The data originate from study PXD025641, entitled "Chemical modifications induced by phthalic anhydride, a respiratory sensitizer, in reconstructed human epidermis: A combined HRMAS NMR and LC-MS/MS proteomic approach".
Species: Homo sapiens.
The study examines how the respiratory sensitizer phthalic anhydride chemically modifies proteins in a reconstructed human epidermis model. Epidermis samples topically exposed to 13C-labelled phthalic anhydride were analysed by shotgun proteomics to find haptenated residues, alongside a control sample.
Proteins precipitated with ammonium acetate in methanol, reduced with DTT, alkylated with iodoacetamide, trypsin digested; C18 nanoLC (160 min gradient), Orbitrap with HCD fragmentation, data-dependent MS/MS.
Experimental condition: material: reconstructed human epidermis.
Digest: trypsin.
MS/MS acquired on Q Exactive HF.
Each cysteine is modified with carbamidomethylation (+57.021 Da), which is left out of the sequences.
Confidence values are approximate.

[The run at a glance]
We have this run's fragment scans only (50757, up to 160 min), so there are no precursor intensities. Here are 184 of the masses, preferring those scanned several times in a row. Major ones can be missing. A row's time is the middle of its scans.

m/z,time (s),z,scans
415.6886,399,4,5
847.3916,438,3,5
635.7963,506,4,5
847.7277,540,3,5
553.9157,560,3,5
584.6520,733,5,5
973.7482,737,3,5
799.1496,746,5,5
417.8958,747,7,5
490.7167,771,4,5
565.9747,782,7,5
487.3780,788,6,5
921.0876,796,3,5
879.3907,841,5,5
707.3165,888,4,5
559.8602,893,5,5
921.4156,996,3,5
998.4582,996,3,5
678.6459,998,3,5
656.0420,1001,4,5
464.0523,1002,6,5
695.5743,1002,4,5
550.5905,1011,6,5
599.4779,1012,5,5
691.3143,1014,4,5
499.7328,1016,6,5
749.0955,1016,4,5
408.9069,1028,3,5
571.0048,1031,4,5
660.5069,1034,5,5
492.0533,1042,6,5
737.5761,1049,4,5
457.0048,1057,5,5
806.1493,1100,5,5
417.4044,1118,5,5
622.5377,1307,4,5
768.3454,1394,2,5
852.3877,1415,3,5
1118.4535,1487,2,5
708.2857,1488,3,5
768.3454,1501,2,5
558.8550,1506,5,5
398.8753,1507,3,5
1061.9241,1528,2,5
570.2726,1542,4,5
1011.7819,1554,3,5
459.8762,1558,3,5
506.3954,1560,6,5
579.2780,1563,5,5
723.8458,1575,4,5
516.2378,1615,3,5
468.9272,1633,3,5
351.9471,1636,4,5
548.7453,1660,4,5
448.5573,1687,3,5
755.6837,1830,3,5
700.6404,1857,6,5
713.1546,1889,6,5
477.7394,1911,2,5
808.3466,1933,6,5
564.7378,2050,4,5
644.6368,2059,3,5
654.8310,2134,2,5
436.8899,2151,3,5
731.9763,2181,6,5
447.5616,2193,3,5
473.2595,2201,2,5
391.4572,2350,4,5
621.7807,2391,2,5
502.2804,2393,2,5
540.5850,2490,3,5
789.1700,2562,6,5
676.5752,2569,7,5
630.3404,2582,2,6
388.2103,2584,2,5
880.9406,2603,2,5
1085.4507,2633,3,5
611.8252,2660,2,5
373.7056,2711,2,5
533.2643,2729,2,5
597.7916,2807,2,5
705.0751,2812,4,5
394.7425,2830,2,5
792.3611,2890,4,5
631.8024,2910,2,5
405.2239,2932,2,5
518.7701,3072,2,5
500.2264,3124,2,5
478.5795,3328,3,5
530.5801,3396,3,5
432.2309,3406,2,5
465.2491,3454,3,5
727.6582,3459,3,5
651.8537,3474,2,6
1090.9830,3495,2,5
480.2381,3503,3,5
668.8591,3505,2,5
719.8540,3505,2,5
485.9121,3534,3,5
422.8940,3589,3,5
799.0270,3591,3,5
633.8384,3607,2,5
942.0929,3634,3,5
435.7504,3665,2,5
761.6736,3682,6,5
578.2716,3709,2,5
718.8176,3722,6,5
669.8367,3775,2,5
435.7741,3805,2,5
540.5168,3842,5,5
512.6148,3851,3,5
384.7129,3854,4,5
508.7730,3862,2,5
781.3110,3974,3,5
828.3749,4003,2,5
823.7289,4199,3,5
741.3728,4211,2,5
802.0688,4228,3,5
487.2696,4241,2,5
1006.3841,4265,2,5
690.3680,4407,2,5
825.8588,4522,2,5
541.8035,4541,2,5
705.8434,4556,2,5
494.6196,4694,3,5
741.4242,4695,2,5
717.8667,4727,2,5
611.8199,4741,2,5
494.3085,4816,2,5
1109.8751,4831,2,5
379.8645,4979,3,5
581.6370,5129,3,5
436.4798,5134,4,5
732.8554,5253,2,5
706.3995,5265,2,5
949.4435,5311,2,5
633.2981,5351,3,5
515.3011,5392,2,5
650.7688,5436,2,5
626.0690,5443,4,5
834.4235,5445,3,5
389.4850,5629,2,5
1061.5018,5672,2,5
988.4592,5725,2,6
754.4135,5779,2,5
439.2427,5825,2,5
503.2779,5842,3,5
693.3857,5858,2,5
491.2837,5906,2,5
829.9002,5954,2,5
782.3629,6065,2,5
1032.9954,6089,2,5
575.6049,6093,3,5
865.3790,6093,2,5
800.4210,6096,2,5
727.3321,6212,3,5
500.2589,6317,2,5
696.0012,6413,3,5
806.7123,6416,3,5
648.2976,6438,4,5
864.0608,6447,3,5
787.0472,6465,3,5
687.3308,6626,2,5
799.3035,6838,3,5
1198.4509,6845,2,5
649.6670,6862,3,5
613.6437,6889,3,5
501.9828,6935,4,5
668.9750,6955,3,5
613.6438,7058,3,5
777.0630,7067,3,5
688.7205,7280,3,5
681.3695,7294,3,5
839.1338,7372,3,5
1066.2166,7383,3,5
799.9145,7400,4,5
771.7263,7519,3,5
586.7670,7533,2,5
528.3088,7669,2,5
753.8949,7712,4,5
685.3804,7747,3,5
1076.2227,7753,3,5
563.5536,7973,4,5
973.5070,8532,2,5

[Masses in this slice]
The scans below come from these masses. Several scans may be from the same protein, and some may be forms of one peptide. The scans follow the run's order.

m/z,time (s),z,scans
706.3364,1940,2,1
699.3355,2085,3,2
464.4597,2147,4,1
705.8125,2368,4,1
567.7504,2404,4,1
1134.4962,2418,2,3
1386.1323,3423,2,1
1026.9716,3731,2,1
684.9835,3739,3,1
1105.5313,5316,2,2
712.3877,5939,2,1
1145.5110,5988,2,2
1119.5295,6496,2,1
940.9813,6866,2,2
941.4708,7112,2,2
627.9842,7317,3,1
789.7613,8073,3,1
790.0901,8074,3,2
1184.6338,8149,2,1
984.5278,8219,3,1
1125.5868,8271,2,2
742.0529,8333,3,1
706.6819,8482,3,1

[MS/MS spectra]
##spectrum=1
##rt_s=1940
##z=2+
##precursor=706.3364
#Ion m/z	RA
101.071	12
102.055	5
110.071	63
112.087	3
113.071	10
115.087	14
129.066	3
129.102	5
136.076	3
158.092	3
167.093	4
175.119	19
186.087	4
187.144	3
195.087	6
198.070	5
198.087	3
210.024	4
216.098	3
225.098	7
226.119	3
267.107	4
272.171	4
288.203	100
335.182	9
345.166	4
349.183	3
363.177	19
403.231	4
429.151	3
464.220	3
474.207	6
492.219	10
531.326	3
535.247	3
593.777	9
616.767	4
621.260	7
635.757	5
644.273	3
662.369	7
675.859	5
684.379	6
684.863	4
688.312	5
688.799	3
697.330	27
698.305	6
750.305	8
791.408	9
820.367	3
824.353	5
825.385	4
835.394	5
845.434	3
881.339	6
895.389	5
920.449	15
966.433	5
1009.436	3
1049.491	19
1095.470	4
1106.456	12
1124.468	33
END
Top hit: KN(-17.03)HEEEMKDLR
P(correct): 0.75
Not ruled out: -
Source protein: Keratin, type I cytoskeletal 10 (KRT10, P13645) (or a close relative), if the peptide is right
Assigned peaks: 288.203 y2+ | 110.071 immonium H | 1124.468 b9+ | 697.330 p-H2O++ | 363.177 b3+ | 1049.491 y8+ | 175.119 y1+ | 920.449 y7+ | 1106.456 b9-H2O+ | 492.219 b4+ | 593.777 y9++ | 791.408 y6+ | 335.182 a3+ | 750.305 b6+ | 662.369 y5+ | 621.260 b5+ | 881.339 b7+ | 474.207 b4-H2O+ | 102.055 immonium E | 345.166 b3-H2O+ | 267.107 int HE | 403.231 y3+ | 1009.436 b8+ | 531.326 y4+ | 112.087 immonium R-NH3 | 226.119 b2+ | 158.092 y1-NH3+

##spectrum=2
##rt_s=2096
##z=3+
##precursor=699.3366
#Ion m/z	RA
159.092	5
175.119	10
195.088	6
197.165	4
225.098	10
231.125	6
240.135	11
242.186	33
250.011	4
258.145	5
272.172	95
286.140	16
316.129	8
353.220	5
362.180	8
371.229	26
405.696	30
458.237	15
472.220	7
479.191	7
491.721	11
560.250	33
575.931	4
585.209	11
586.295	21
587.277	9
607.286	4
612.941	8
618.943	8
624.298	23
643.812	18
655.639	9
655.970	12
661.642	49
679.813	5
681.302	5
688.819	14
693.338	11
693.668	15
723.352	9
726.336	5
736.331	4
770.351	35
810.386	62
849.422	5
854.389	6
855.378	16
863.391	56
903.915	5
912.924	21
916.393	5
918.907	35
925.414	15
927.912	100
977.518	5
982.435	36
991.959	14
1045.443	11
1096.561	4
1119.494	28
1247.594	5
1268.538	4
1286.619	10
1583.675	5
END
Top hit: IKEWYEKHGN(+0.98)SHQGEPR
P(correct): 0.99
Not ruled out: -
Source protein: Keratin, type I cytoskeletal 10 (KRT10, P13645) (or a close relative)
Assigned peaks: 927.912 y15++ | 272.172 y2+ | 810.386 y7+ | 863.391 y14++ | 661.642 y16+++ | 982.435 y9+ | 918.907 y15-H2O++ | 770.351 y13++ | 242.186 b2+ | 560.250 y10++ | 405.696 y7++ | 1119.494 y10+ | 371.229 b3+ | 624.298 y11++ | 912.924 b15++ | 586.295 y5+ | 643.812 b10++ | 458.237 y4+ | 693.668 p-NH3+++ | 925.414 y8+ | 688.819 y12++ | 991.959 y16++ | 240.135 int KE-H2O | 491.721 y9++ | 693.338 p-H2O+++ | 225.098 int SH | 1286.619 b10+ | 175.119 y1+ | 723.352 y6+ | 316.129 int EW | 618.943 y15+++ | 362.180 y6++ | 479.191 int EWY | 195.088 int HG | 854.389 y14-H2O++ | 977.518 b7+ | 1247.594 y11+ | 159.092 immonium W | 679.813 y12-H2O++ | 849.422 b6+ | 903.915 b15-H2O++ | 353.220 b3-H2O+ | 258.145 int KE | 607.286 int KEWY | 1096.561 b8-H2O+ | 575.931 y14+++

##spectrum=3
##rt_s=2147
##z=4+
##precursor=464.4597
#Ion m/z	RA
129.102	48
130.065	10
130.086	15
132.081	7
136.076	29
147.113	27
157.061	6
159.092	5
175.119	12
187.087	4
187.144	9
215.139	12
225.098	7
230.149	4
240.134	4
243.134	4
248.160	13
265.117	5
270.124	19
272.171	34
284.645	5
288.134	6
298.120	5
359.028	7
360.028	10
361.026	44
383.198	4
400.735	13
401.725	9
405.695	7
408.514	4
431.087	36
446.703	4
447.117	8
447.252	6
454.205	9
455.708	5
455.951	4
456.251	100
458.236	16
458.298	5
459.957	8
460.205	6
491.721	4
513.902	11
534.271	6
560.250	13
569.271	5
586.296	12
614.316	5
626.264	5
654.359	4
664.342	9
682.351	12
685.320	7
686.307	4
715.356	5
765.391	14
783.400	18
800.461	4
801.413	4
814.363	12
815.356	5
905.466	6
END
Against scan 2, this peptide measures about 241.18 Da lighter. Recurring here: scan 2's y1+, y2+, y4+, y5+, y7++, y9++ and y10++.
Top hit: EWYEKHGN(+0.98)SHQGEPR
P(correct): 0.95
Not ruled out: -
Source protein: Keratin, type I cytoskeletal 10 (KRT10, P13645) (or a close relative)
Assigned peaks: 272.171 y2+ | 136.076 immonium Y | 458.236 y4+ | 560.250 y10++ | 586.296 y5+ | 175.119 y1+ | 513.902 y13+++ | 454.205 y8-H2O++ | 459.957 p-H2O++++ | 405.695 y7++ | 460.205 p-NH3++++ | 288.134 a2+ | 284.645 y5-H2O++ | 626.264 b10-H2O++ | 298.120 b2-H2O+ | 159.092 immonium W | 569.271 y5-NH3+ | 491.721 y9++

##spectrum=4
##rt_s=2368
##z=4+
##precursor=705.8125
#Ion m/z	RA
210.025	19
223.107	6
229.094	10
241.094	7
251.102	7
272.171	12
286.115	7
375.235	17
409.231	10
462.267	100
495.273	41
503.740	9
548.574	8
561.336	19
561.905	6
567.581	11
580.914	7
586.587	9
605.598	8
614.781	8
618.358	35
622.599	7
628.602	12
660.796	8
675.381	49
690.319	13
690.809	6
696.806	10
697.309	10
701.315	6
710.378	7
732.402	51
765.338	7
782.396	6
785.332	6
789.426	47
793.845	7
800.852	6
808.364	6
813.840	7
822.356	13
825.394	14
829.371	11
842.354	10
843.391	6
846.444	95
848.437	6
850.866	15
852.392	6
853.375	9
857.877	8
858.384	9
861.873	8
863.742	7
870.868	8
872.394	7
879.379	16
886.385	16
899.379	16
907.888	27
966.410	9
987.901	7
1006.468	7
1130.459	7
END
Top hit: YSSSKHYSSSR(+0.98)SGGGGGGGGCGGGGGVSSLR
P(correct): 0.80
Not ruled out: -
Source protein: Keratin, type I cytoskeletal 10 (KRT10, P13645) (or a close relative), if the peptide is right
Assigned peaks: 462.267 y4+ | 846.444 y10+ | 732.402 y8+ | 675.381 y7+ | 789.426 y9+ | 618.358 y6+ | 907.888 b20++ | 561.336 y5+ | 375.235 y3+ | 879.379 b19++ | 899.379 b20-NH3++ | 850.866 b18++ | 822.356 b17++ | 690.319 b6+ | 567.581 b18+++ | 229.094 int GGGG | 842.354 b18-NH3++ | 503.740 y11++ | 586.587 b19+++ | 870.868 b19-NH3++ | 548.574 b17+++ | 605.598 b20+++ | 1006.468 y11+ | 765.338 b15++ | 987.901 b21++ | 793.845 b16++ | 1130.459 b26++ | 813.840 b17-NH3++ | 251.102 b2+ | 223.107 a2+ | 701.315 p-H2O++++ | 785.332 b16-NH3++

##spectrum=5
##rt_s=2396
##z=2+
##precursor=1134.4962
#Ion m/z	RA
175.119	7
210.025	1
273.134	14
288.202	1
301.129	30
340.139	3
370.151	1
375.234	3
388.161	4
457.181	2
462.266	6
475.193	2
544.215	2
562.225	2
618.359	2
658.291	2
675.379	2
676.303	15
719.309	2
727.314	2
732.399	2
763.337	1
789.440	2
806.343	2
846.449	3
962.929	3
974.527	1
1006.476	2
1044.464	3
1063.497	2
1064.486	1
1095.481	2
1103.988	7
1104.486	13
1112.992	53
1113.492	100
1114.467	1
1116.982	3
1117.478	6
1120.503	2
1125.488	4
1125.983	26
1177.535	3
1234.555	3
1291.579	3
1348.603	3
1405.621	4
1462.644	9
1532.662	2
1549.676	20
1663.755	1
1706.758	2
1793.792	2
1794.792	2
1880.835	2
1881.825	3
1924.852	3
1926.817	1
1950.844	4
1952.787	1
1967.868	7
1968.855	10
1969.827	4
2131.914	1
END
Top hit: HYSSSR(+0.98)SGGGGGGGGCGGGGGVSSLR
P(correct): 0.90
Not ruled out: -
Source protein: Keratin, type I cytoskeletal 10 (KRT10, P13645) (or a close relative)
Assigned peaks: 301.129 b2+ | 1125.983 p-NH3++ | 1549.676 y20+ | 273.134 a2+ | 1968.855 y24+ iso1 | 1462.644 y19+ | 175.119 y1+ | 1967.868 y24+ | 462.266 y4+ | 1125.488 p-H2O++ | 388.161 b3+ | 1405.621 y18+ | 1950.844 y24-NH3+ | 1348.603 y17+ | 1291.579 y16+ | 846.449 y10+ | 1234.555 y15+ | 1177.535 y14+ | 1881.825 y23+ iso1 | 375.234 y3+ | 475.193 b4+ | 562.225 b5+ | 1880.835 y23+ | 732.399 y8+ | 1006.476 y11+ | 1063.497 y12+ | 1794.792 y22+ iso1 | 544.215 b5-H2O+ | 806.343 b7+ | 719.309 b6+ | 618.359 y6+ | 457.181 b4-H2O+ | 1532.662 y20-NH3+ | 675.379 y7+ | 1793.792 y22+ | 1706.758 y21+ | 288.202 y2+ | 370.151 b3-H2O+

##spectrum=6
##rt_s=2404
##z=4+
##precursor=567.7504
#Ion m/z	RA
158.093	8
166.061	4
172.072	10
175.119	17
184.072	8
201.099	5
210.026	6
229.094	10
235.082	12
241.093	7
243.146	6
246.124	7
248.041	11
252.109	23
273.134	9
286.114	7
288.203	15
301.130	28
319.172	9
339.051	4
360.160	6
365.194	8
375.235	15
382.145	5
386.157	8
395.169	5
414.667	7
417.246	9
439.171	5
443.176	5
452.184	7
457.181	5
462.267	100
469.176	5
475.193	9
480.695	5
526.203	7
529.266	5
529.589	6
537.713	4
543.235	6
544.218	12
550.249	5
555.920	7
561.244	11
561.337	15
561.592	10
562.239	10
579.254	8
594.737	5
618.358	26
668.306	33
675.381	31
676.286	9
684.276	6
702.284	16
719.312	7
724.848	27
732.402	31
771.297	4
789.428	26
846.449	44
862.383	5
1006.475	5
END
The same neutral mass as scan 5, at another charge and at about the same time. The peaks in common include scan 5's y2+, y3+, y4+, y6+, y7+, y8+, y10+ and y11+.
Top hit: HYSSSR(+0.98)SGGGGGGGGCGGGGGVSSLR
P(correct): 0.90
Not ruled out: -
Source protein: Keratin, type I cytoskeletal 10 (KRT10, P13645) (or a close relative)
Assigned peaks: 462.267 y4+ | 846.449 y10+ | 732.402 y8+ | 675.381 y7+ | 301.130 b2+ | 618.358 y6+ | 789.428 y9+ | 175.119 y1+ | 702.284 b6-NH3+ | 288.203 y2+ | 375.235 y3+ | 561.337 y5+ | 544.218 b5-H2O+ | 172.072 int GGG | 229.094 b4-H2O++ | 273.134 a2+ | 475.193 b4+ | 158.093 y1-NH3+ | 452.184 b9-NH3++ | 719.312 b6+ | 360.160 b6++ | 1006.475 y11+ | 594.737 b14-NH3++ | 480.695 b10-NH3++ | 457.181 b4-H2O+ | 537.713 b12-NH3++

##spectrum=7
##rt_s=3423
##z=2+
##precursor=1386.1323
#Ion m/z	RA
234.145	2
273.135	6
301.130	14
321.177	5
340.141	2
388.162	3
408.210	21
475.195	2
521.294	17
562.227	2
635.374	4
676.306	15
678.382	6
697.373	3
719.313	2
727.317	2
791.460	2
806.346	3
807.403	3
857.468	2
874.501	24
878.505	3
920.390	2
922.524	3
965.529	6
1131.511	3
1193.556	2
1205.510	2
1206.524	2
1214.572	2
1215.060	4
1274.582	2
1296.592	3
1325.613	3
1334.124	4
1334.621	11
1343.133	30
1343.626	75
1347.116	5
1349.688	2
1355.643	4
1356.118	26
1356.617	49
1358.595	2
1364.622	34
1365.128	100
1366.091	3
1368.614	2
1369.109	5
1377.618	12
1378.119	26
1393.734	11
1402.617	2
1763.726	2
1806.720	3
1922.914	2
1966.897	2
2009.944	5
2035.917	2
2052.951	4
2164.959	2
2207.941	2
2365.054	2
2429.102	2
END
Top hit: HYSSSRSGGGGGGGGCGGGGGVSSLRISSSK isolated at M+2
P(correct): 0.90
Not ruled out: -
Source protein: Keratin, type I cytoskeletal 10 (KRT10, P13645) (or a close relative)
Assigned peaks: 408.210 y4+ | 521.294 y5+ | 301.130 b2+ | 273.135 a2+ | 321.177 y3+ | 388.162 b3+ | 234.145 y2+ | 562.227 b5+ | 475.195 b4+

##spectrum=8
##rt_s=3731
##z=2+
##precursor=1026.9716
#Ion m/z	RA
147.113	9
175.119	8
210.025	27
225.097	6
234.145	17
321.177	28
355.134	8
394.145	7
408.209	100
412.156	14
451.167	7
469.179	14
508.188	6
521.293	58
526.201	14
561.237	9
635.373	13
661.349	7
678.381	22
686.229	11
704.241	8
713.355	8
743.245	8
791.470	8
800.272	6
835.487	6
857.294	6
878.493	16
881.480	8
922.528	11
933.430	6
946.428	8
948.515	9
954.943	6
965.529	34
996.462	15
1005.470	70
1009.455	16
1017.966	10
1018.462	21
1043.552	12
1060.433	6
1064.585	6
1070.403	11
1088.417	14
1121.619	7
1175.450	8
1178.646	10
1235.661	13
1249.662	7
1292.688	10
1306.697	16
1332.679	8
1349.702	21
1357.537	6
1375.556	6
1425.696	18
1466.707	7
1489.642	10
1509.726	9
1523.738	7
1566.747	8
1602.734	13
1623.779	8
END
Top hit: SGGGGGGGGCGGGGGVSSLR(+0.98)ISSSK
P(correct): 0.90
Not ruled out: -
Source protein: Keratin, type I cytoskeletal 10 (KRT10, P13645) (or a close relative)
Assigned peaks: 408.209 y4+ | 521.293 y5+ | 965.529 y9+ | 321.177 y3+ | 678.381 y6+ | 1349.702 y15+ | 1018.462 p-NH3++ | 234.145 y2+ | 878.493 y8+ | 412.156 b7-H2O+ | 1088.417 b16+ | 526.201 b9-H2O+ | 469.179 b8-H2O+ | 1235.661 y13+ | 686.229 b10-H2O+ | 1070.403 b16-H2O+ | 1178.646 y12+ | 1017.966 p-H2O++ | 1292.688 y14+ | 1509.726 y16+ | 147.113 y1+ | 1623.779 y18+ | 1566.747 y17+ | 946.428 y23-NH3++ | 704.241 b10+ | 791.470 y7+ | 1332.679 y15-NH3+ | 355.134 b6-H2O+ | 1175.450 b17+ | 743.245 b11-H2O+ | 1121.619 y11+ | 661.349 y6-NH3+ | 1375.556 b19+ | 1064.585 y10+ | 857.294 b13-H2O+ | 954.943 y23++ | 800.272 b12-H2O+

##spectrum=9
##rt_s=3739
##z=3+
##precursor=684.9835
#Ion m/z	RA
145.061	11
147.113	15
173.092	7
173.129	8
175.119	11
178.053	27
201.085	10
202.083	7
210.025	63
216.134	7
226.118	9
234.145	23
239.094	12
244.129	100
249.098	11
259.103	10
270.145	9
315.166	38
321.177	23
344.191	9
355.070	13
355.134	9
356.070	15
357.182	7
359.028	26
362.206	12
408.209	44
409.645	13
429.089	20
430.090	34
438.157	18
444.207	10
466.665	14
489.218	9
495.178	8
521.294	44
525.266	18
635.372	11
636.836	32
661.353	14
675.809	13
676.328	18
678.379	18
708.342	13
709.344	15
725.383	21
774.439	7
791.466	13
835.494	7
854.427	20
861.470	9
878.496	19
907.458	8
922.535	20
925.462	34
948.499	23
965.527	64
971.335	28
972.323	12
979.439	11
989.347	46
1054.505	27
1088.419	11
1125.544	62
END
Same neutral mass as scan 8, in a different charge state and at about the same time. Recurring here: scan 8's y2+, y3+, y4+, y5+, y6+, y7+, y8+ and y9+.
Top hit: SGGGGGGGGCGGGGGVSSLR(+0.98)ISSSK
P(correct): 0.90
Not ruled out: -
Source protein: Keratin, type I cytoskeletal 10 (KRT10, P13645) (or a close relative)
Assigned peaks: 244.129 int GVS | 965.527 y9+ | 989.347 b15+ | 408.209 y4+ | 521.294 y5+ | 971.335 b15-H2O+ | 234.145 y2+ | 321.177 y3+ | 948.499 y9-NH3+ | 878.496 y8+ | 678.379 y6+ | 147.113 y1+ | 661.353 y6-NH3+ | 791.466 y7+ | 145.061 b2+ | 1088.419 b16+ | 259.103 b4+ | 226.118 int GVS-H2O | 861.470 y8-NH3+ | 355.134 b6-H2O+ | 216.134 y2-H2O+ | 202.083 b3+ | 774.439 y7-NH3+

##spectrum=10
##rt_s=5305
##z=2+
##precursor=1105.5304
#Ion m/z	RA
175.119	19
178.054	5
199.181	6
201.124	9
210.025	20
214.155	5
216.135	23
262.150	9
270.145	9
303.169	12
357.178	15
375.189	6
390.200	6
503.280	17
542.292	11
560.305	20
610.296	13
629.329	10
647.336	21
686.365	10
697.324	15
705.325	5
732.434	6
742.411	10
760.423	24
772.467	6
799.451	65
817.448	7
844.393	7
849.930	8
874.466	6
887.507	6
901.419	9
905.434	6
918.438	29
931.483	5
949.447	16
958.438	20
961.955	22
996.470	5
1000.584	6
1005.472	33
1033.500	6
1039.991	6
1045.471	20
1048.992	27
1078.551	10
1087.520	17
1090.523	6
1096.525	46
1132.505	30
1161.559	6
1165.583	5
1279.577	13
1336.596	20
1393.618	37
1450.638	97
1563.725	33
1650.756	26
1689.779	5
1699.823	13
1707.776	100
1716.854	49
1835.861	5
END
Top hit: ISSSKGSLGGGFSSGGFSGGSFSR
P(correct): 0.99
Not ruled out: -
Source protein: Keratin, type I cytoskeletal 10 (KRT10, P13645) (or a close relative)
Assigned peaks: 1707.776 y19+ | 1450.638 y16+ | 1096.525 p-H2O++ | 1393.618 y15+ | 1005.472 y22++ | 1563.725 y17+ | 1132.505 y12+ | 918.438 y20++ | 1048.992 y23++ | 1650.756 y18+ | 760.423 b8+ | 216.135 int SK | 961.955 y21++ | 647.336 b7+ | 1336.596 y14+ | 958.438 y10+ | 1045.471 y11+ | 560.305 b6+ | 175.119 y1+ | 503.280 b5+ | 357.178 b4-H2O+ | 697.324 y7+ | 610.296 y6+ | 1279.577 y13+ | 303.169 int SSK | 542.292 b6-H2O+ | 629.329 b7-H2O+ | 1078.551 b12+ | 742.411 b8-H2O+ | 901.419 y9+ | 270.145 b3-H2O+ | 262.150 y2+ | 201.124 b2+ | 817.448 b9+ | 844.393 y8+ | 390.200 int SSSK | 874.466 b10+ | 1039.991 y23-H2O++ | 375.189 b4+ | 1165.583 b13+ | 1689.779 y19-H2O+ | 931.483 b11+ | 996.470 y22-H2O++ | 1835.861 y20+

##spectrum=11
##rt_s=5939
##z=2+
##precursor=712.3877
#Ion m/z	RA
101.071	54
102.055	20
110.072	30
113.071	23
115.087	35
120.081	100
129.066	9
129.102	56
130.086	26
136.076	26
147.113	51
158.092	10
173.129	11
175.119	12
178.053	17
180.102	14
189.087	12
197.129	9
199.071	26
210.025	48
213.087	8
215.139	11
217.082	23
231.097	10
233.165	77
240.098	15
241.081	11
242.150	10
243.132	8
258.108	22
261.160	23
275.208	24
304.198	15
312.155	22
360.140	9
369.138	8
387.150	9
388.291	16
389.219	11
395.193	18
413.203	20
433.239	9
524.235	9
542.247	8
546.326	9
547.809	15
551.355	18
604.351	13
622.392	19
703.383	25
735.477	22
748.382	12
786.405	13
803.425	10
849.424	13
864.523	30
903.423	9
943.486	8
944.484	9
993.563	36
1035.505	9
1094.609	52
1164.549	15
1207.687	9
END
Top hit: ESLTEELAYLKK
P(correct): 0.99
Not ruled out: -
Source protein: Keratin, type I cytoskeletal 10 (KRT10, P13645) (or a close relative)
Assigned peaks: 129.102 y1-H2O+ | 1094.609 y9+ | 147.113 y1+ | 993.563 y8+ | 864.523 y7+ | 130.086 y1-NH3+ | 136.076 immonium Y | 199.071 b2-H2O+ | 703.383 p-H2O++ | 275.208 y2+ | 217.082 b2+ | 312.155 b3-H2O+ | 735.477 y6+ | 413.203 b4-H2O+ | 102.055 a1+ | 622.392 y5+ | 551.355 y4+ | 388.291 y3+ | 547.809 y9++ | 604.351 y10++ | 189.087 a2+ | 1207.687 y10+ | 360.140 int TEE | 542.247 b5-H2O+

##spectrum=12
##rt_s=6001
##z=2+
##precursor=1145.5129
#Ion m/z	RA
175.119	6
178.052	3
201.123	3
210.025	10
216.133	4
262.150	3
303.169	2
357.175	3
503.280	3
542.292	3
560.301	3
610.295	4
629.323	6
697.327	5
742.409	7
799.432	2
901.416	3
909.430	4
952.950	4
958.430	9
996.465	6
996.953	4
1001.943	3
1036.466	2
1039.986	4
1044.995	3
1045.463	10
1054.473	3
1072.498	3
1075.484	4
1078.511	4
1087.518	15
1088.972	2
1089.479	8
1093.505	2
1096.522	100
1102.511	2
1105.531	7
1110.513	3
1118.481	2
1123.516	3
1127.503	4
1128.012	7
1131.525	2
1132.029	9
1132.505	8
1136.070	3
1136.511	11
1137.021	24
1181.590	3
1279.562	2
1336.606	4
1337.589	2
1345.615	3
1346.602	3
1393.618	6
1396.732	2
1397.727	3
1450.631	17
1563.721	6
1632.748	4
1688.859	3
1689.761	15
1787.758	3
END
Against scan 10, the neutral mass is about 79.96 Da heavier. The peaks in common include that scan's y10+, y11+, y12+, y13+, y14+, y15+, y16+ and y17+. Moved by the same mass, divided by the ion's charge: scan 10's y19+ to 1787.758, y21++ to 1001.943, y23++ to 1088.972.
Top hit: ISSSKGS(+79.97)LGGGFSSGGFSGGSFSR
P(correct): 0.99
Not ruled out: -
Source protein: Keratin, type I cytoskeletal 10 (KRT10, P13645) (or a close relative)
Assigned peaks: 1096.522 p-H3PO4++ | 1137.021 p-H2O++ iso1 | 1450.631 y16+ | 1689.761 y19-H3PO4+ | 1136.511 p-H2O++ | 1045.463 y11+ | 958.430 y10+ | 1132.505 y12+ | 742.409 b8-H3PO4+ | 996.465 y22-H3PO4++ | 175.119 y1+ | 629.323 b7-H3PO4+ | 1393.618 y15+ | 1563.721 y17+ | 697.327 y7+ | 1632.748 y18-H3PO4+ | 610.295 y6+ | 909.430 y20-H3PO4++ | 1336.606 y14+ | 216.133 int SK | 952.950 y21-H3PO4++ | 1039.986 y23-H3PO4++ | 357.175 b4-H2O+ | 560.301 b6+ | 503.280 b5+ | 901.416 y9+ | 1001.943 y21++ | 201.123 b2+ | 1787.758 y19+ | 542.292 b6-H2O+ | 262.150 y2+ | 799.432 b9-H3PO4+ | 1088.972 y23++ | 303.169 int SSK | 1279.562 y13+ | 1036.466 y22-H2O++

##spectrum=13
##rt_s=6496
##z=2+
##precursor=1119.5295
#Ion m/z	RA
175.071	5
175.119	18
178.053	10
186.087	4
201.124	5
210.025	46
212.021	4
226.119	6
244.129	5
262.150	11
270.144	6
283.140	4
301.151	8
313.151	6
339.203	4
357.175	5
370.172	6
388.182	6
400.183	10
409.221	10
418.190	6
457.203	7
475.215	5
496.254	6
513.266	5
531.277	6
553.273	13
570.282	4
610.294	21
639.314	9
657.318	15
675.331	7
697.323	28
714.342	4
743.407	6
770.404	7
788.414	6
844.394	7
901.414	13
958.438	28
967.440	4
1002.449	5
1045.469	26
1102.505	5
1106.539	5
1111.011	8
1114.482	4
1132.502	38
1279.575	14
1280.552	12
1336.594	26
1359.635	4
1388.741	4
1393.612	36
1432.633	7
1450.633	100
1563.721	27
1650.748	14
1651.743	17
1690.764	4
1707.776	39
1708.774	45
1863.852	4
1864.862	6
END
Compared with scan 10, the neutral mass is about 28.00 Da heavier. The peaks in common include that scan's y12+, y13+, y14+, y15+, y16+, y17+, y18+ and y19+. Shifted by that mass: scan 10's b5+ to 531.277, b7+ to 675.331, b8+ to 788.414, b12+ to 1106.539, y20+ to 1863.852.
Top hit: ISSSK(+27.99)GSLGGGFSSGGFSGGSFSR
P(correct): 0.90
Not ruled out: -
Source protein: Keratin, type I cytoskeletal 10 (KRT10, P13645) (or a close relative)
Assigned peaks: 1450.633 y16+ | 1708.774 y19+ iso1 | 1707.776 y19+ | 1132.502 y12+ | 1393.612 y15+ | 697.323 y7+ | 958.438 y10+ | 1563.721 y17+ | 1336.594 y14+ | 1045.469 y11+ | 610.294 y6+ | 175.119 y1+ | 1651.743 y18+ iso1 | 657.318 b7-H2O+ | 1650.748 y18+ | 1279.575 y13+ | 553.273 y5+ | 901.414 y9+ | 262.150 y2+ | 409.221 y3+ | 1111.011 p-NH3++ | 301.151 int SK(+27.99)G | 1432.633 y16-H2O+ | 844.394 y8+ | 770.404 b8-H2O+ | 675.331 b7+ | 1864.862 y20+ iso1 | 270.144 b3-H2O+ | 531.277 b5+ | 388.182 int SSK(+27.99)G | 226.119 int SK(+27.99)-H2O | 496.254 y4+ | 788.414 b8+ | 418.190 int SSSK(+27.99) | 1106.539 b12+ | 175.071 int SS | 201.124 b2+ | 357.175 b4-H2O+ | 244.129 int SK(+27.99) | 513.266 b5-H2O+ | 1114.482 y12-H2O+ | 967.440 y21-NH3++ | 570.282 b6-H2O+ | 1863.852 y20+ | 283.140 int SK(+27.99)G-H2O

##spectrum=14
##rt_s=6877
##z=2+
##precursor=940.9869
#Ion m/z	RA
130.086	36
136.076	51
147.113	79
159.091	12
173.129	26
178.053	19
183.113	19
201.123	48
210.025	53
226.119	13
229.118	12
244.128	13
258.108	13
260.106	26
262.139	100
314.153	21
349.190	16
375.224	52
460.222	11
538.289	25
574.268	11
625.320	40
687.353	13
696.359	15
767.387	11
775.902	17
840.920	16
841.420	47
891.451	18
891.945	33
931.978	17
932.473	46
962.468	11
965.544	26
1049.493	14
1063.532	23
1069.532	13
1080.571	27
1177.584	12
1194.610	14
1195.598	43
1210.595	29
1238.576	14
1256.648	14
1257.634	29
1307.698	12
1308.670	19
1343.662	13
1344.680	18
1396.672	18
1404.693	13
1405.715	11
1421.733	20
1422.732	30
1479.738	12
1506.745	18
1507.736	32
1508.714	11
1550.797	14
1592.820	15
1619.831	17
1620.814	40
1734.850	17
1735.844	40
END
Top hit: VTMQNLNDRLASYLDK
P(correct): 0.90
Not ruled out: -
Source protein: Keratin, type I cytoskeletal 10 (KRT10, P13645) (or a close relative)
Assigned peaks: 262.139 y2+ | 147.113 y1+ | 375.224 y3+ | 136.076 immonium Y | 201.123 b2+ | 932.473 p-NH3++ | 625.320 y5+ | 130.086 y1-NH3+ | 891.945 y15++ iso1 | 1422.732 y12+ iso1 | 1080.571 y9+ | 965.544 y8+ | 173.129 a2+ | 260.106 int MQ | 538.289 y4+ | 1063.532 y9-NH3+ | 314.153 b3-H2O+ | 1421.733 y12+ | 183.113 b2-H2O+ | 891.451 y15++ | 1506.745 b13+ | 931.978 p-H2O++ | 1619.831 b14+ | 1734.850 b15+ | 840.920 y14++ | 696.359 y6+ | 1256.648 b11+ | 1194.610 y10+ | 244.128 y2-H2O+ | 687.353 b6+ | 1404.693 y12-NH3+ | 1343.662 b12+ | 1177.584 y10-NH3+ | 1307.698 y11+ | 229.118 int LD | 460.222 b4+ | 574.268 b5+

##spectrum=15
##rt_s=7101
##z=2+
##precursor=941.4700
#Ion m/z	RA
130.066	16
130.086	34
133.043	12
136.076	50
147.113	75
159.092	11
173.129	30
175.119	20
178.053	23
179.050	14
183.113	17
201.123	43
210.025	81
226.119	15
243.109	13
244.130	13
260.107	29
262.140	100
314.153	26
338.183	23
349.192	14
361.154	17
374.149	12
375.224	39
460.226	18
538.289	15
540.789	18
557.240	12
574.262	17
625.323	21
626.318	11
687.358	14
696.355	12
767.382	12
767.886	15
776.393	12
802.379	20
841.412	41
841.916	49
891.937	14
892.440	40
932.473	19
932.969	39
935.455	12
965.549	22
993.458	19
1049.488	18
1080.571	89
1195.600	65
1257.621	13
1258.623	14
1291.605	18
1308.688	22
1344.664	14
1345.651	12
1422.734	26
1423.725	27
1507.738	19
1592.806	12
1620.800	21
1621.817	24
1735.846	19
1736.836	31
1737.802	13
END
Compared with scan 14, this peptide measures about 0.97 Da heavier. Recurring here: that scan's y1+, y2+, y3+, y4+, y5+, y6+, y8+ and y9+. Moved by the same mass: scan 14's b11+ to 1257.621, b13+ to 1507.738, b14+ to 1620.800, b15+ to 1735.846, y10+ to 1195.600.
Top hit: VTMQNLN(+0.98)DRLASYLDK
P(correct): 0.99
Not ruled out: -
Source protein: Keratin, type I cytoskeletal 10 (KRT10, P13645) (or a close relative)
Assigned peaks: 262.140 y2+ | 1080.571 y9+ | 147.113 y1+ | 1195.600 y10+ | 136.076 immonium Y | 841.916 y14++ iso1 | 201.123 b2+ | 841.412 y14++ | 932.969 p-NH3++ | 375.224 y3+ | 130.086 y1-NH3+ | 1736.836 b15+ iso1 | 173.129 a2+ | 260.107 int MQ | 314.153 b3-H2O+ | 1422.734 y12+ | 1621.817 b14+ iso1 | 1308.688 y11+ | 965.549 y8+ | 1620.800 b14+ | 625.323 y5+ | 802.379 b7+ | 1507.738 b13+ | 1735.846 b15+ | 932.473 p-H2O++ | 540.789 y9++ | 460.226 b4+ | 361.154 int TMQ | 574.262 b5+ | 183.113 b2-H2O+ | 538.289 y4+ | 767.886 y13-NH3++ iso1 | 891.937 y15++ | 1344.664 b12+ | 1258.623 b11+ iso1 | 687.358 b6+ | 243.109 int QN | 1257.621 b11+ | 244.130 y2-H2O+ | 767.382 y13-NH3++ | 374.149 int MQN | 1592.806 a14+ | 557.240 b5-NH3+ | 696.355 y6+

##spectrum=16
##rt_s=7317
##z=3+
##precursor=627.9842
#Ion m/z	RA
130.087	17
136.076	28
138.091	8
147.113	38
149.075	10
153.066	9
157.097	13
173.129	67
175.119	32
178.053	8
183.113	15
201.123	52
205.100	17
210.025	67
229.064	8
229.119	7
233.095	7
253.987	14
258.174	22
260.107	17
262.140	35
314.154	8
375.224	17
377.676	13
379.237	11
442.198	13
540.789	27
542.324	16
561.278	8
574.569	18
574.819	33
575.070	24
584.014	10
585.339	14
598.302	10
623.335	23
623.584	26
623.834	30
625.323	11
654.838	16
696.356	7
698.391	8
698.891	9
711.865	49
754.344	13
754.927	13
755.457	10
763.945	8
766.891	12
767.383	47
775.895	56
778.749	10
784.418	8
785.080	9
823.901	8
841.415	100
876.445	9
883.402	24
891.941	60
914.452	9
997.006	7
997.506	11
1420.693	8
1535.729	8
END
Same neutral mass as scan 15, in a different charge state, but 4 min later. The peaks in common include scan 15's y1+, y2+, y3+, y5+, y6+, y9++, y14++ and y15++.
Top hit: VTMQNLN(+0.98)DRLASYLDK
P(correct): 0.98
Not ruled out: -
Source protein: Keratin, type I cytoskeletal 10 (KRT10, P13645) (or a close relative)
Assigned peaks: 841.415 y14++ | 173.129 a2+ | 891.941 y15++ | 775.895 y13++ | 201.123 b2+ | 711.865 y12++ | 767.383 y13-NH3++ | 147.113 y1+ | 262.140 y2+ | 136.076 immonium Y | 540.789 y9++ | 130.087 y1-NH3+ | 260.107 int MQ | 375.224 y3+ | 205.100 int TM-CO | 654.838 y11++ | 183.113 b2-H2O+ | 766.891 y13-H2O++ | 625.323 y5+ | 598.302 y10++ | 561.278 y14+++ | 314.154 b3-H2O+ | 233.095 int TM | 229.119 int LN(+0.98) | 696.356 y6+

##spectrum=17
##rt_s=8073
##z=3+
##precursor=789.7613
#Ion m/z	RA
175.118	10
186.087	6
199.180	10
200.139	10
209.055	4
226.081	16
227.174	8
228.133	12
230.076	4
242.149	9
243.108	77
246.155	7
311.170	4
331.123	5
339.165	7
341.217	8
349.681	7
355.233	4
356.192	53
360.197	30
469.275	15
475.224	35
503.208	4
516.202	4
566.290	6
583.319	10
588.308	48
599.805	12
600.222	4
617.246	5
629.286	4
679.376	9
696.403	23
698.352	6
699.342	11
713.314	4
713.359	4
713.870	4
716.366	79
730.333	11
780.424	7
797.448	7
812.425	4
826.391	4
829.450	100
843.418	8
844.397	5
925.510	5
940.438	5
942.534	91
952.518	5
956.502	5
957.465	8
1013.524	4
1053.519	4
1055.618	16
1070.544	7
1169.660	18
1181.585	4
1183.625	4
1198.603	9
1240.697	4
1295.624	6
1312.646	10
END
Top hit: NQILNLTTDNANILLQIDNAR
P(correct): 0.99
Not ruled out: -
Source protein: Keratin, type I cytoskeletal 10 (KRT10, P13645) (or a close relative)
Assigned peaks: 829.450 y7+ | 942.534 y8+ | 716.366 y6+ | 243.108 b2+ | 356.192 b3+ | 588.308 y5+ | 475.224 y4+ | 360.197 y3+ | 696.403 b6+ | 1169.660 y10+ | 1055.618 y9+ | 226.081 b2-NH3+ | 469.275 b4+ | 228.133 int LN | 699.342 y6-NH3+ | 1312.646 b12+ | 175.118 y1+ | 200.139 int LN-CO | 199.180 int IL-CO | 583.319 b5+ | 679.376 b6-NH3+ | 242.149 int QI | 1198.603 b11+ | 341.217 int ILN | 227.174 int IL | 349.681 y6-H2O++ | 797.448 b7+ | 780.424 b7-NH3+ | 246.155 y2+ | 339.165 b3-NH3+ | 698.352 y6-H2O+ | 1295.624 b12-NH3+ | 186.087 int NA | 566.290 b5-NH3+ | 925.510 y8-NH3+ | 331.123 int TDN | 1013.524 b9+ | 355.233 int QIL | 1240.697 y11+ | 230.076 int DN | 1181.585 b11-NH3+ | 812.425 y7-NH3+

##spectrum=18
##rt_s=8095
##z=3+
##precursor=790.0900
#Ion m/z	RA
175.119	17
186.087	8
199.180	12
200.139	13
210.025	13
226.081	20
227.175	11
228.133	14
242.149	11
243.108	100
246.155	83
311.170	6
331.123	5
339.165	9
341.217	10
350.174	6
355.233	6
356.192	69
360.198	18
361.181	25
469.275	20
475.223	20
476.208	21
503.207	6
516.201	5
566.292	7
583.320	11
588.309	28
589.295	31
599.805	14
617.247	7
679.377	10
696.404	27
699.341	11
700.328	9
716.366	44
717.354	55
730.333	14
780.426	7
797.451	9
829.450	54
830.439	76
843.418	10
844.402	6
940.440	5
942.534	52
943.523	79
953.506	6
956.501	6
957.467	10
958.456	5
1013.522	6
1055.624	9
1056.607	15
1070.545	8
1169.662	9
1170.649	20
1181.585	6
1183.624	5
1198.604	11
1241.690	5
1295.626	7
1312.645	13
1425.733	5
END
Compared with scan 17, this peptide measures about 0.99 Da heavier. The peaks in common include scan 17's b5+, b6+, b7+, b9+, b11+, b12+, y1+ and y2+. Shifted by that mass: scan 17's y3+ to 361.181, y4+ to 476.208, y5+ to 589.295, y6+ to 717.354, y7+ to 830.439.
Top hit: NQILNLTTDNANILLQIDN(+0.98)AR
P(correct): 0.95
Not ruled out: -
Source protein: Keratin, type I cytoskeletal 10 (KRT10, P13645) (or a close relative)
Assigned peaks: 243.108 b2+ | 246.155 y2+ | 943.523 y8+ | 830.439 y7+ | 356.192 b3+ | 717.354 y6+ | 589.295 y5+ | 696.404 b6+ | 361.181 y3+ | 476.208 y4+ | 226.081 b2-NH3+ | 469.275 b4+ | 1170.649 y10+ | 175.119 y1+ | 1056.607 y9+ | 228.133 int LN | 1312.645 b12+ | 200.139 int LN-CO | 199.180 int IL-CO | 1198.604 b11+ | 242.149 int QI | 583.320 b5+ | 699.341 y6-H2O+ | 227.175 int IL | 679.377 b6-NH3+ | 341.217 int ILN | 339.165 b3-NH3+ | 797.451 b7+ | 700.328 y6-NH3+ | 186.087 int NA | 780.426 b7-NH3+ | 566.292 b5-NH3+ | 1295.626 b12-NH3+ | 1013.522 b9+ | 1181.585 b11-NH3+ | 355.233 int QIL | 350.174 y6-H2O++ | 1425.733 b13+ | 331.123 int TDN | 1241.690 y11+

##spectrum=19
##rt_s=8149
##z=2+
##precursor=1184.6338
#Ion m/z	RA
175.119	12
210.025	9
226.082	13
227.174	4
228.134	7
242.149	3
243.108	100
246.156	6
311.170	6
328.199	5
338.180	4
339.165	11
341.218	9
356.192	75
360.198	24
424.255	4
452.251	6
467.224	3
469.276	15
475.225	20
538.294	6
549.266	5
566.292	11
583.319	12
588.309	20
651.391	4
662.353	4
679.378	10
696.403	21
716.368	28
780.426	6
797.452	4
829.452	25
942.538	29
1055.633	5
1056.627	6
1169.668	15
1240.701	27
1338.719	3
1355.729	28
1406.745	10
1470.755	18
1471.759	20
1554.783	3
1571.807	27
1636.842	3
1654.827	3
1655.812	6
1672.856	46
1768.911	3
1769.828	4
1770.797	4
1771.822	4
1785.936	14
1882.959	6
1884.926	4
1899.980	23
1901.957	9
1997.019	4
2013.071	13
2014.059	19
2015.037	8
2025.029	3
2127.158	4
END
The same neutral mass as scan 18, in a different charge state. A modification may sit on another residue here, which would move the fragments between the two sites. Shared peaks include that scan's b2+, b3+, b4+, b5+, b6+, b7+, y1+ and y2+.
Top hit: NQILNLTTDN(+0.98)ANILLQIDNAR
P(correct): 0.99
Not ruled out: -
Source protein: Keratin, type I cytoskeletal 10 (KRT10, P13645) (or a close relative)
Assigned peaks: 243.108 b2+ | 356.192 b3+ | 1672.856 y15+ | 942.538 y8+ | 716.368 y6+ | 1355.729 y12+ | 1571.807 y14+ | 1240.701 y11+ | 829.452 y7+ | 360.198 y3+ | 1899.980 y17+ | 696.403 b6+ | 475.225 y4+ | 588.309 y5+ | 1471.759 y13+ iso1 | 2014.059 y18+ iso1 | 1470.755 y13+ | 469.276 b4+ | 1169.668 y10+ | 1785.936 y16+ | 226.082 b2-NH3+ | 2013.071 y18+ | 175.119 y1+ | 583.319 b5+ | 339.165 b3-NH3+ | 566.292 b5-NH3+ | 679.378 b6-NH3+ | 341.218 int ILN | 228.134 int LN | 246.156 y2+ | 1655.812 y15-NH3+ | 780.426 b7-NH3+ | 1882.959 y17-NH3+ | 452.251 b4-NH3+ | 328.199 a3+ | 227.174 int IL | 338.180 b3-H2O+ | 797.452 b7+ | 1654.827 y15-H2O+ | 1554.783 y14-NH3+ | 242.149 int QI | 1768.911 y16-NH3+

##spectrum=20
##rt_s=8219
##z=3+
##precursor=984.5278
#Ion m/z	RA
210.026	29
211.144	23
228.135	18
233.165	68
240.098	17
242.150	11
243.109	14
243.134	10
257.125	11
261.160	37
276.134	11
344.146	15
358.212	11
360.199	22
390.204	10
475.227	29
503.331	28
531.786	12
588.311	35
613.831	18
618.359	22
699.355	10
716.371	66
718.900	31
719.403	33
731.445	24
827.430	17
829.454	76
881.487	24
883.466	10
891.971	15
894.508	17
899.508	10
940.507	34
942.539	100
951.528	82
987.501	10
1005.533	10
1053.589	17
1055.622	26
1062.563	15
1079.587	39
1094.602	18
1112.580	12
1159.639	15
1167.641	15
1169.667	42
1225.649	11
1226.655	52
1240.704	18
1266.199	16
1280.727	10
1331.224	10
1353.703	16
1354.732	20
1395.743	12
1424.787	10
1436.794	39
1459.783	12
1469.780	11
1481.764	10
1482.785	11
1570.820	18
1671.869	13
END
Against scan 17, this peptide measures about 584.30 Da heavier. The peaks in common include scan 17's y4+, y5+, y6+, y7+, y8+, y9+, y10+ and y11+. Moved by the same mass: scan 17's b3+ to 940.507 (b8+ here), b4+ to 1053.589 (b9+ here), b5+ to 1167.641 (b10+ here), b6+ to 1280.727 (b11+ here).
Top hit: IDDLKNQILNLTTDNANILLQIDNAR
P(correct): 0.99
Not ruled out: -
Source protein: Keratin, type I cytoskeletal 10 (KRT10, P13645) (or a close relative)
Assigned peaks: 942.539 y8+ | 829.454 y7+ | 716.371 y6+ | 1169.667 y10+ | 588.311 y5+ | 940.507 b8+ | 475.227 y4+ | 1055.622 y9+ | 360.199 y3+ | 228.135 int LN | 1240.704 y11+ | 1570.820 y14+ | 1053.589 b9+ | 827.430 b7+ | 1167.641 b10+ | 891.971 b16++ | 344.146 b3+ | 243.109 int NQ | 1671.869 y15+ | 1469.780 y13+ | 242.150 int QI | 1280.727 b11+ | 1005.533 b18++

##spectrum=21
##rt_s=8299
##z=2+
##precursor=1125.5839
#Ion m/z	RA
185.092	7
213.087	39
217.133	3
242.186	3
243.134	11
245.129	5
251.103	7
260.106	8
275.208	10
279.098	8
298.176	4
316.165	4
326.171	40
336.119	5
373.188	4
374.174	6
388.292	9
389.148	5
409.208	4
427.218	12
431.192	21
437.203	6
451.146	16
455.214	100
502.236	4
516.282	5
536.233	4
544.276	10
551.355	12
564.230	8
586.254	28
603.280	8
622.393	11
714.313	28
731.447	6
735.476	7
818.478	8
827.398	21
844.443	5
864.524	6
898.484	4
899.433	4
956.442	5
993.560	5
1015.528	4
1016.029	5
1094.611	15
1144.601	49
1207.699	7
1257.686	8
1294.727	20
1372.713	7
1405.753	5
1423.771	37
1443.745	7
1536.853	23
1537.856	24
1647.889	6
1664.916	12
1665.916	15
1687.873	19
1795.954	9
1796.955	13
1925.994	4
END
Relative to scan 11, the neutral mass is about 826.39 Da heavier. Shared peaks include that scan's y3+, y4+, y5+, y6+, y7+, y8+, y9+ and y10+.
Top hit: (+26.02)-ADLEMQIESLTEELAYLKK
P(correct): 0.90
Not ruled out: -
Source protein: Keratin, type I cytoskeletal 10 (KRT10, P13645) (or a close relative)
Assigned peaks: 455.214 b4+ | 326.171 b3+ | 213.087 b2+ | 1423.771 y12+ | 714.313 b6+ | 586.254 b5+ | 1537.856 y13+ iso1 | 1536.853 y13+ | 827.398 b7+ | 1294.727 y11+ | 1094.611 y9+ | 1665.916 y14+ iso1 | 1796.955 y15+ iso1 | 427.218 a4+ | 1664.916 y14+ | 551.355 y4+ | 622.393 y5+ | 243.134 int LE | 275.208 y2+ | 1795.954 y15+ | 388.292 y3+ | 260.106 int MQ | 1207.699 y10+ | 185.092 a2+ | 735.476 y6+ | 1647.889 y14-NH3+ | 437.203 b4-H2O+ | 374.174 int LEM | 864.524 y7+ | 993.560 y8+ | 956.442 b8+ | 389.148 int EMQ | 1405.753 y12-H2O+ | 373.188 int MQI | 298.176 a3+ | 502.236 int LEMQ | 898.484 y15++ | 242.186 int LK

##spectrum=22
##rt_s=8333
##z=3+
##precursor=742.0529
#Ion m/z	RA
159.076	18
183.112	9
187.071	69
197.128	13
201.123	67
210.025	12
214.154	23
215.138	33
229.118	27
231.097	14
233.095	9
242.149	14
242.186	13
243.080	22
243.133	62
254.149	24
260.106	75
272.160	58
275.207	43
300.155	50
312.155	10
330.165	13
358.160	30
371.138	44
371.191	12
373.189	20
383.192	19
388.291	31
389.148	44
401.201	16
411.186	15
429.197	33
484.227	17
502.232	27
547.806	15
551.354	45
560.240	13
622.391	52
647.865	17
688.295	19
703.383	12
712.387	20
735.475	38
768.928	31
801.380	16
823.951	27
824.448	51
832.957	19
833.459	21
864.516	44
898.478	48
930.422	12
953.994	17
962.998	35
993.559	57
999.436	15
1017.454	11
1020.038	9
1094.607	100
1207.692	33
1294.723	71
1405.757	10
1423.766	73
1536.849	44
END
Relative to scan 21, the neutral mass is about 26.02 Da lighter. Shared peaks include that scan's y7+, y8+, y9+, y10+, y11+, y12+, y13+ and y15++. Shifted by that mass: scan 21's b2+ to 187.071, b3+ to 300.155, b4+ to 429.197, b5+ to 560.240, b6+ to 688.295.
Top hit: ADLEMQIESLTEELAYLKK
P(correct): 0.99
Not ruled out: -
Source protein: Keratin, type I cytoskeletal 10 (KRT10, P13645) (or a close relative)
Assigned peaks: 1094.607 y9+ | 260.106 int MQ | 1423.766 y12+ | 1294.723 y11+ | 187.071 b2+ | 201.123 int SL | 243.133 int LE | 272.160 a3+ | 993.559 y8+ | 622.391 y5+ | 824.448 y14-NH3++ | 300.155 b3+ | 898.478 y15++ | 551.354 y4+ | 1536.849 y13+ | 864.516 y7+ | 371.138 int EMQ-H2O | 389.148 int EMQ | 275.207 y2+ | 735.475 y6+ | 962.998 y16++ | 215.138 int LT | 429.197 b4+ | 1207.692 y10+ | 768.928 y13++ | 388.291 y3+ | 358.160 int DLE | 229.118 int DL | 502.232 int LEMQ | 823.951 y14-H2O++ | 214.154 int QI-CO | 833.459 y14++ iso1 | 712.387 y12++ | 373.189 int MQI | 688.295 b6+ | 832.957 y14++ | 159.076 a2+ | 647.865 y11++ | 953.994 y16-H2O++ | 801.380 b7+ | 401.201 a4+ | 411.186 b4-H2O+ | 999.436 b9-H2O+ | 547.806 y9++ | 242.149 int QI | 231.097 int TE | 560.240 b5+ | 330.165 int IES | 242.186 int LK | 197.128 int LT-H2O | 930.422 b8+ | 371.191 int QIE | 703.383 y12-H2O++ | 1017.454 b9+ | 312.155 int IES-H2O | 1405.757 y12-H2O+ | 183.112 int SL-H2O

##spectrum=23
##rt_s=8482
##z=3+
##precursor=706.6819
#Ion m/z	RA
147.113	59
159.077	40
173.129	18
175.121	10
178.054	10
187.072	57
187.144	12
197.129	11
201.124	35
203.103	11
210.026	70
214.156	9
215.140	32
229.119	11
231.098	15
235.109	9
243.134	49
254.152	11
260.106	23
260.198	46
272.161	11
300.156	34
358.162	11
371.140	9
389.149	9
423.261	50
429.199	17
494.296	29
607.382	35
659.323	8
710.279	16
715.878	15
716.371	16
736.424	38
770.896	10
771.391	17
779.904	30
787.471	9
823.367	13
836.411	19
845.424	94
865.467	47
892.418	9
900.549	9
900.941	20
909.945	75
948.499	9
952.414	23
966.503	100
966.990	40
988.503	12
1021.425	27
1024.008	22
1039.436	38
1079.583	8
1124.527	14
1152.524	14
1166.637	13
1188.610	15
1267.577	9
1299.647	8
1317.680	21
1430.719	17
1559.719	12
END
Relative to scan 22, the neutral mass is about 106.11 Da lighter. Shared peaks include scan 22's b2+, b3+ and b4+. Moved by the same mass, divided by the ion's charge: that scan's y13++ to 715.878 (y12++ here), y14++ to 779.904 (y13++ here), y15++ to 845.424 (y14++ here), y16++ to 909.945 (y15++ here).
Top hit: ADLEMQIESLTEELAYLK + a sodium ion in place of a proton (+21.982 Da) (site open)
P(correct): 0.90
Not ruled out: -
Source protein: Keratin, type I cytoskeletal 10 (KRT10, P13645) (or a close relative)
Assigned peaks: 845.424 y14++ | 909.945 y15++ | 147.113 y1+ | 187.072 b2+ | 423.261 y3+ | 243.134 int LE | 865.467 y7+ | 260.198 y2+ | 159.077 a2+ | 1039.436 b9+ | 736.424 y6+ | 607.382 y5+ | 201.124 int SL | 300.156 b3+ | 215.140 int LT | 779.904 y13++ | 494.296 y4+ | 1021.425 b9-H2O+ | 260.106 int MQ | 952.414 b8+ | 1024.008 y17++ | 900.941 y15-H2O++ | 836.411 y14-H2O++ | 173.129 int SL-CO | 771.391 y13-NH3++ | 429.199 b4+ | 231.098 int TE | 715.878 y12++ | 1124.527 a10+ | 1152.524 b10+ | 1166.637 y10+ | 187.144 int LT-CO | 197.129 int LT-H2O | 203.103 int TE-CO | 229.119 int DL | 272.161 a3+ | 358.162 int DLE | 770.896 y13-H2O++ | 371.140 int EMQ-H2O | 948.499 y8-H2O+ | 389.149 int EMQ | 235.109 int AY | 1299.647 y11-H2O+

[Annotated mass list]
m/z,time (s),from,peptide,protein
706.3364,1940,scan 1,KN(-17.03)HEEEMKDLR (uncertain),"KRT10 (or a close relative), if the peptide is right"
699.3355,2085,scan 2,IKEWYEKHGN(+0.98)SHQGEPR,KRT10 (or a close relative)
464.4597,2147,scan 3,EWYEKHGN(+0.98)SHQGEPR,KRT10 (or a close relative)
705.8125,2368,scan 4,YSSSKHYSSSR(+0.98)SGGGGGGGGCGGGGGVSSLR (uncertain),"KRT10 (or a close relative), if the peptide is right"
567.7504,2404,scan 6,HYSSSR(+0.98)SGGGGGGGGCGGGGGVSSLR,KRT10 (or a close relative)
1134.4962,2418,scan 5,HYSSSR(+0.98)SGGGGGGGGCGGGGGVSSLR,KRT10 (or a close relative)
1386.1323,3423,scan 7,HYSSSRSGGGGGGGGCGGGGGVSSLRISSSK isolated at M+2,KRT10 (or a close relative)
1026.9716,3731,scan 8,SGGGGGGGGCGGGGGVSSLR(+0.98)ISSSK,KRT10 (or a close relative)
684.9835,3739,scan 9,SGGGGGGGGCGGGGGVSSLR(+0.98)ISSSK,KRT10 (or a close relative)
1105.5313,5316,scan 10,ISSSKGSLGGGFSSGGFSGGSFSR,KRT10 (or a close relative)
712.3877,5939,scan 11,ESLTEELAYLKK,KRT10 (or a close relative)
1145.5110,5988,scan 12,ISSSKGS(+79.97)LGGGFSSGGFSGGSFSR,KRT10 (or a close relative)
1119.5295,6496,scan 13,ISSSK(+27.99)GSLGGGFSSGGFSGGSFSR,KRT10 (or a close relative)
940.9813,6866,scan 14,VTMQNLNDRLASYLDK,KRT10 (or a close relative)
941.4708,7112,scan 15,VTMQNLN(+0.98)DRLASYLDK,KRT10 (or a close relative)
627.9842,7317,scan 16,VTMQNLN(+0.98)DRLASYLDK,KRT10 (or a close relative)
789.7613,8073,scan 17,NQILNLTTDNANILLQIDNAR,KRT10 (or a close relative)
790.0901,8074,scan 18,NQILNLTTDNANILLQIDN(+0.98)AR,KRT10 (or a close relative)
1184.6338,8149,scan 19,NQILNLTTDN(+0.98)ANILLQIDNAR,KRT10 (or a close relative)
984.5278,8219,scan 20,IDDLKNQILNLTTDNANILLQIDNAR,KRT10 (or a close relative)
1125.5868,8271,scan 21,(+26.02)-ADLEMQIESLTEELAYLKK,KRT10 (or a close relative)
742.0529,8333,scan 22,ADLEMQIESLTEELAYLKK,KRT10 (or a close relative)
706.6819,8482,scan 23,"ADLEMQIESLTEELAYLK plus a sodium ion in place of a proton (+21.982 Da), site not determined",KRT10 (or a close relative)

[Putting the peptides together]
- Scans 2, 3, 5, 6, 7, 8, 9, 10, 11, 12, 13, 14, 15, 16, 17, 18, 19, 20, 21, 22 and 23: 12 peptides of Keratin, type I cytoskeletal 10 (KRT10, P13645). These scans cover residues 10-59, 148-163, 178-194, 203-228 and 267-285 of its 584 residues. 1 of the peptides could also come from a close relative. Scans 1 and 4 may belong here too.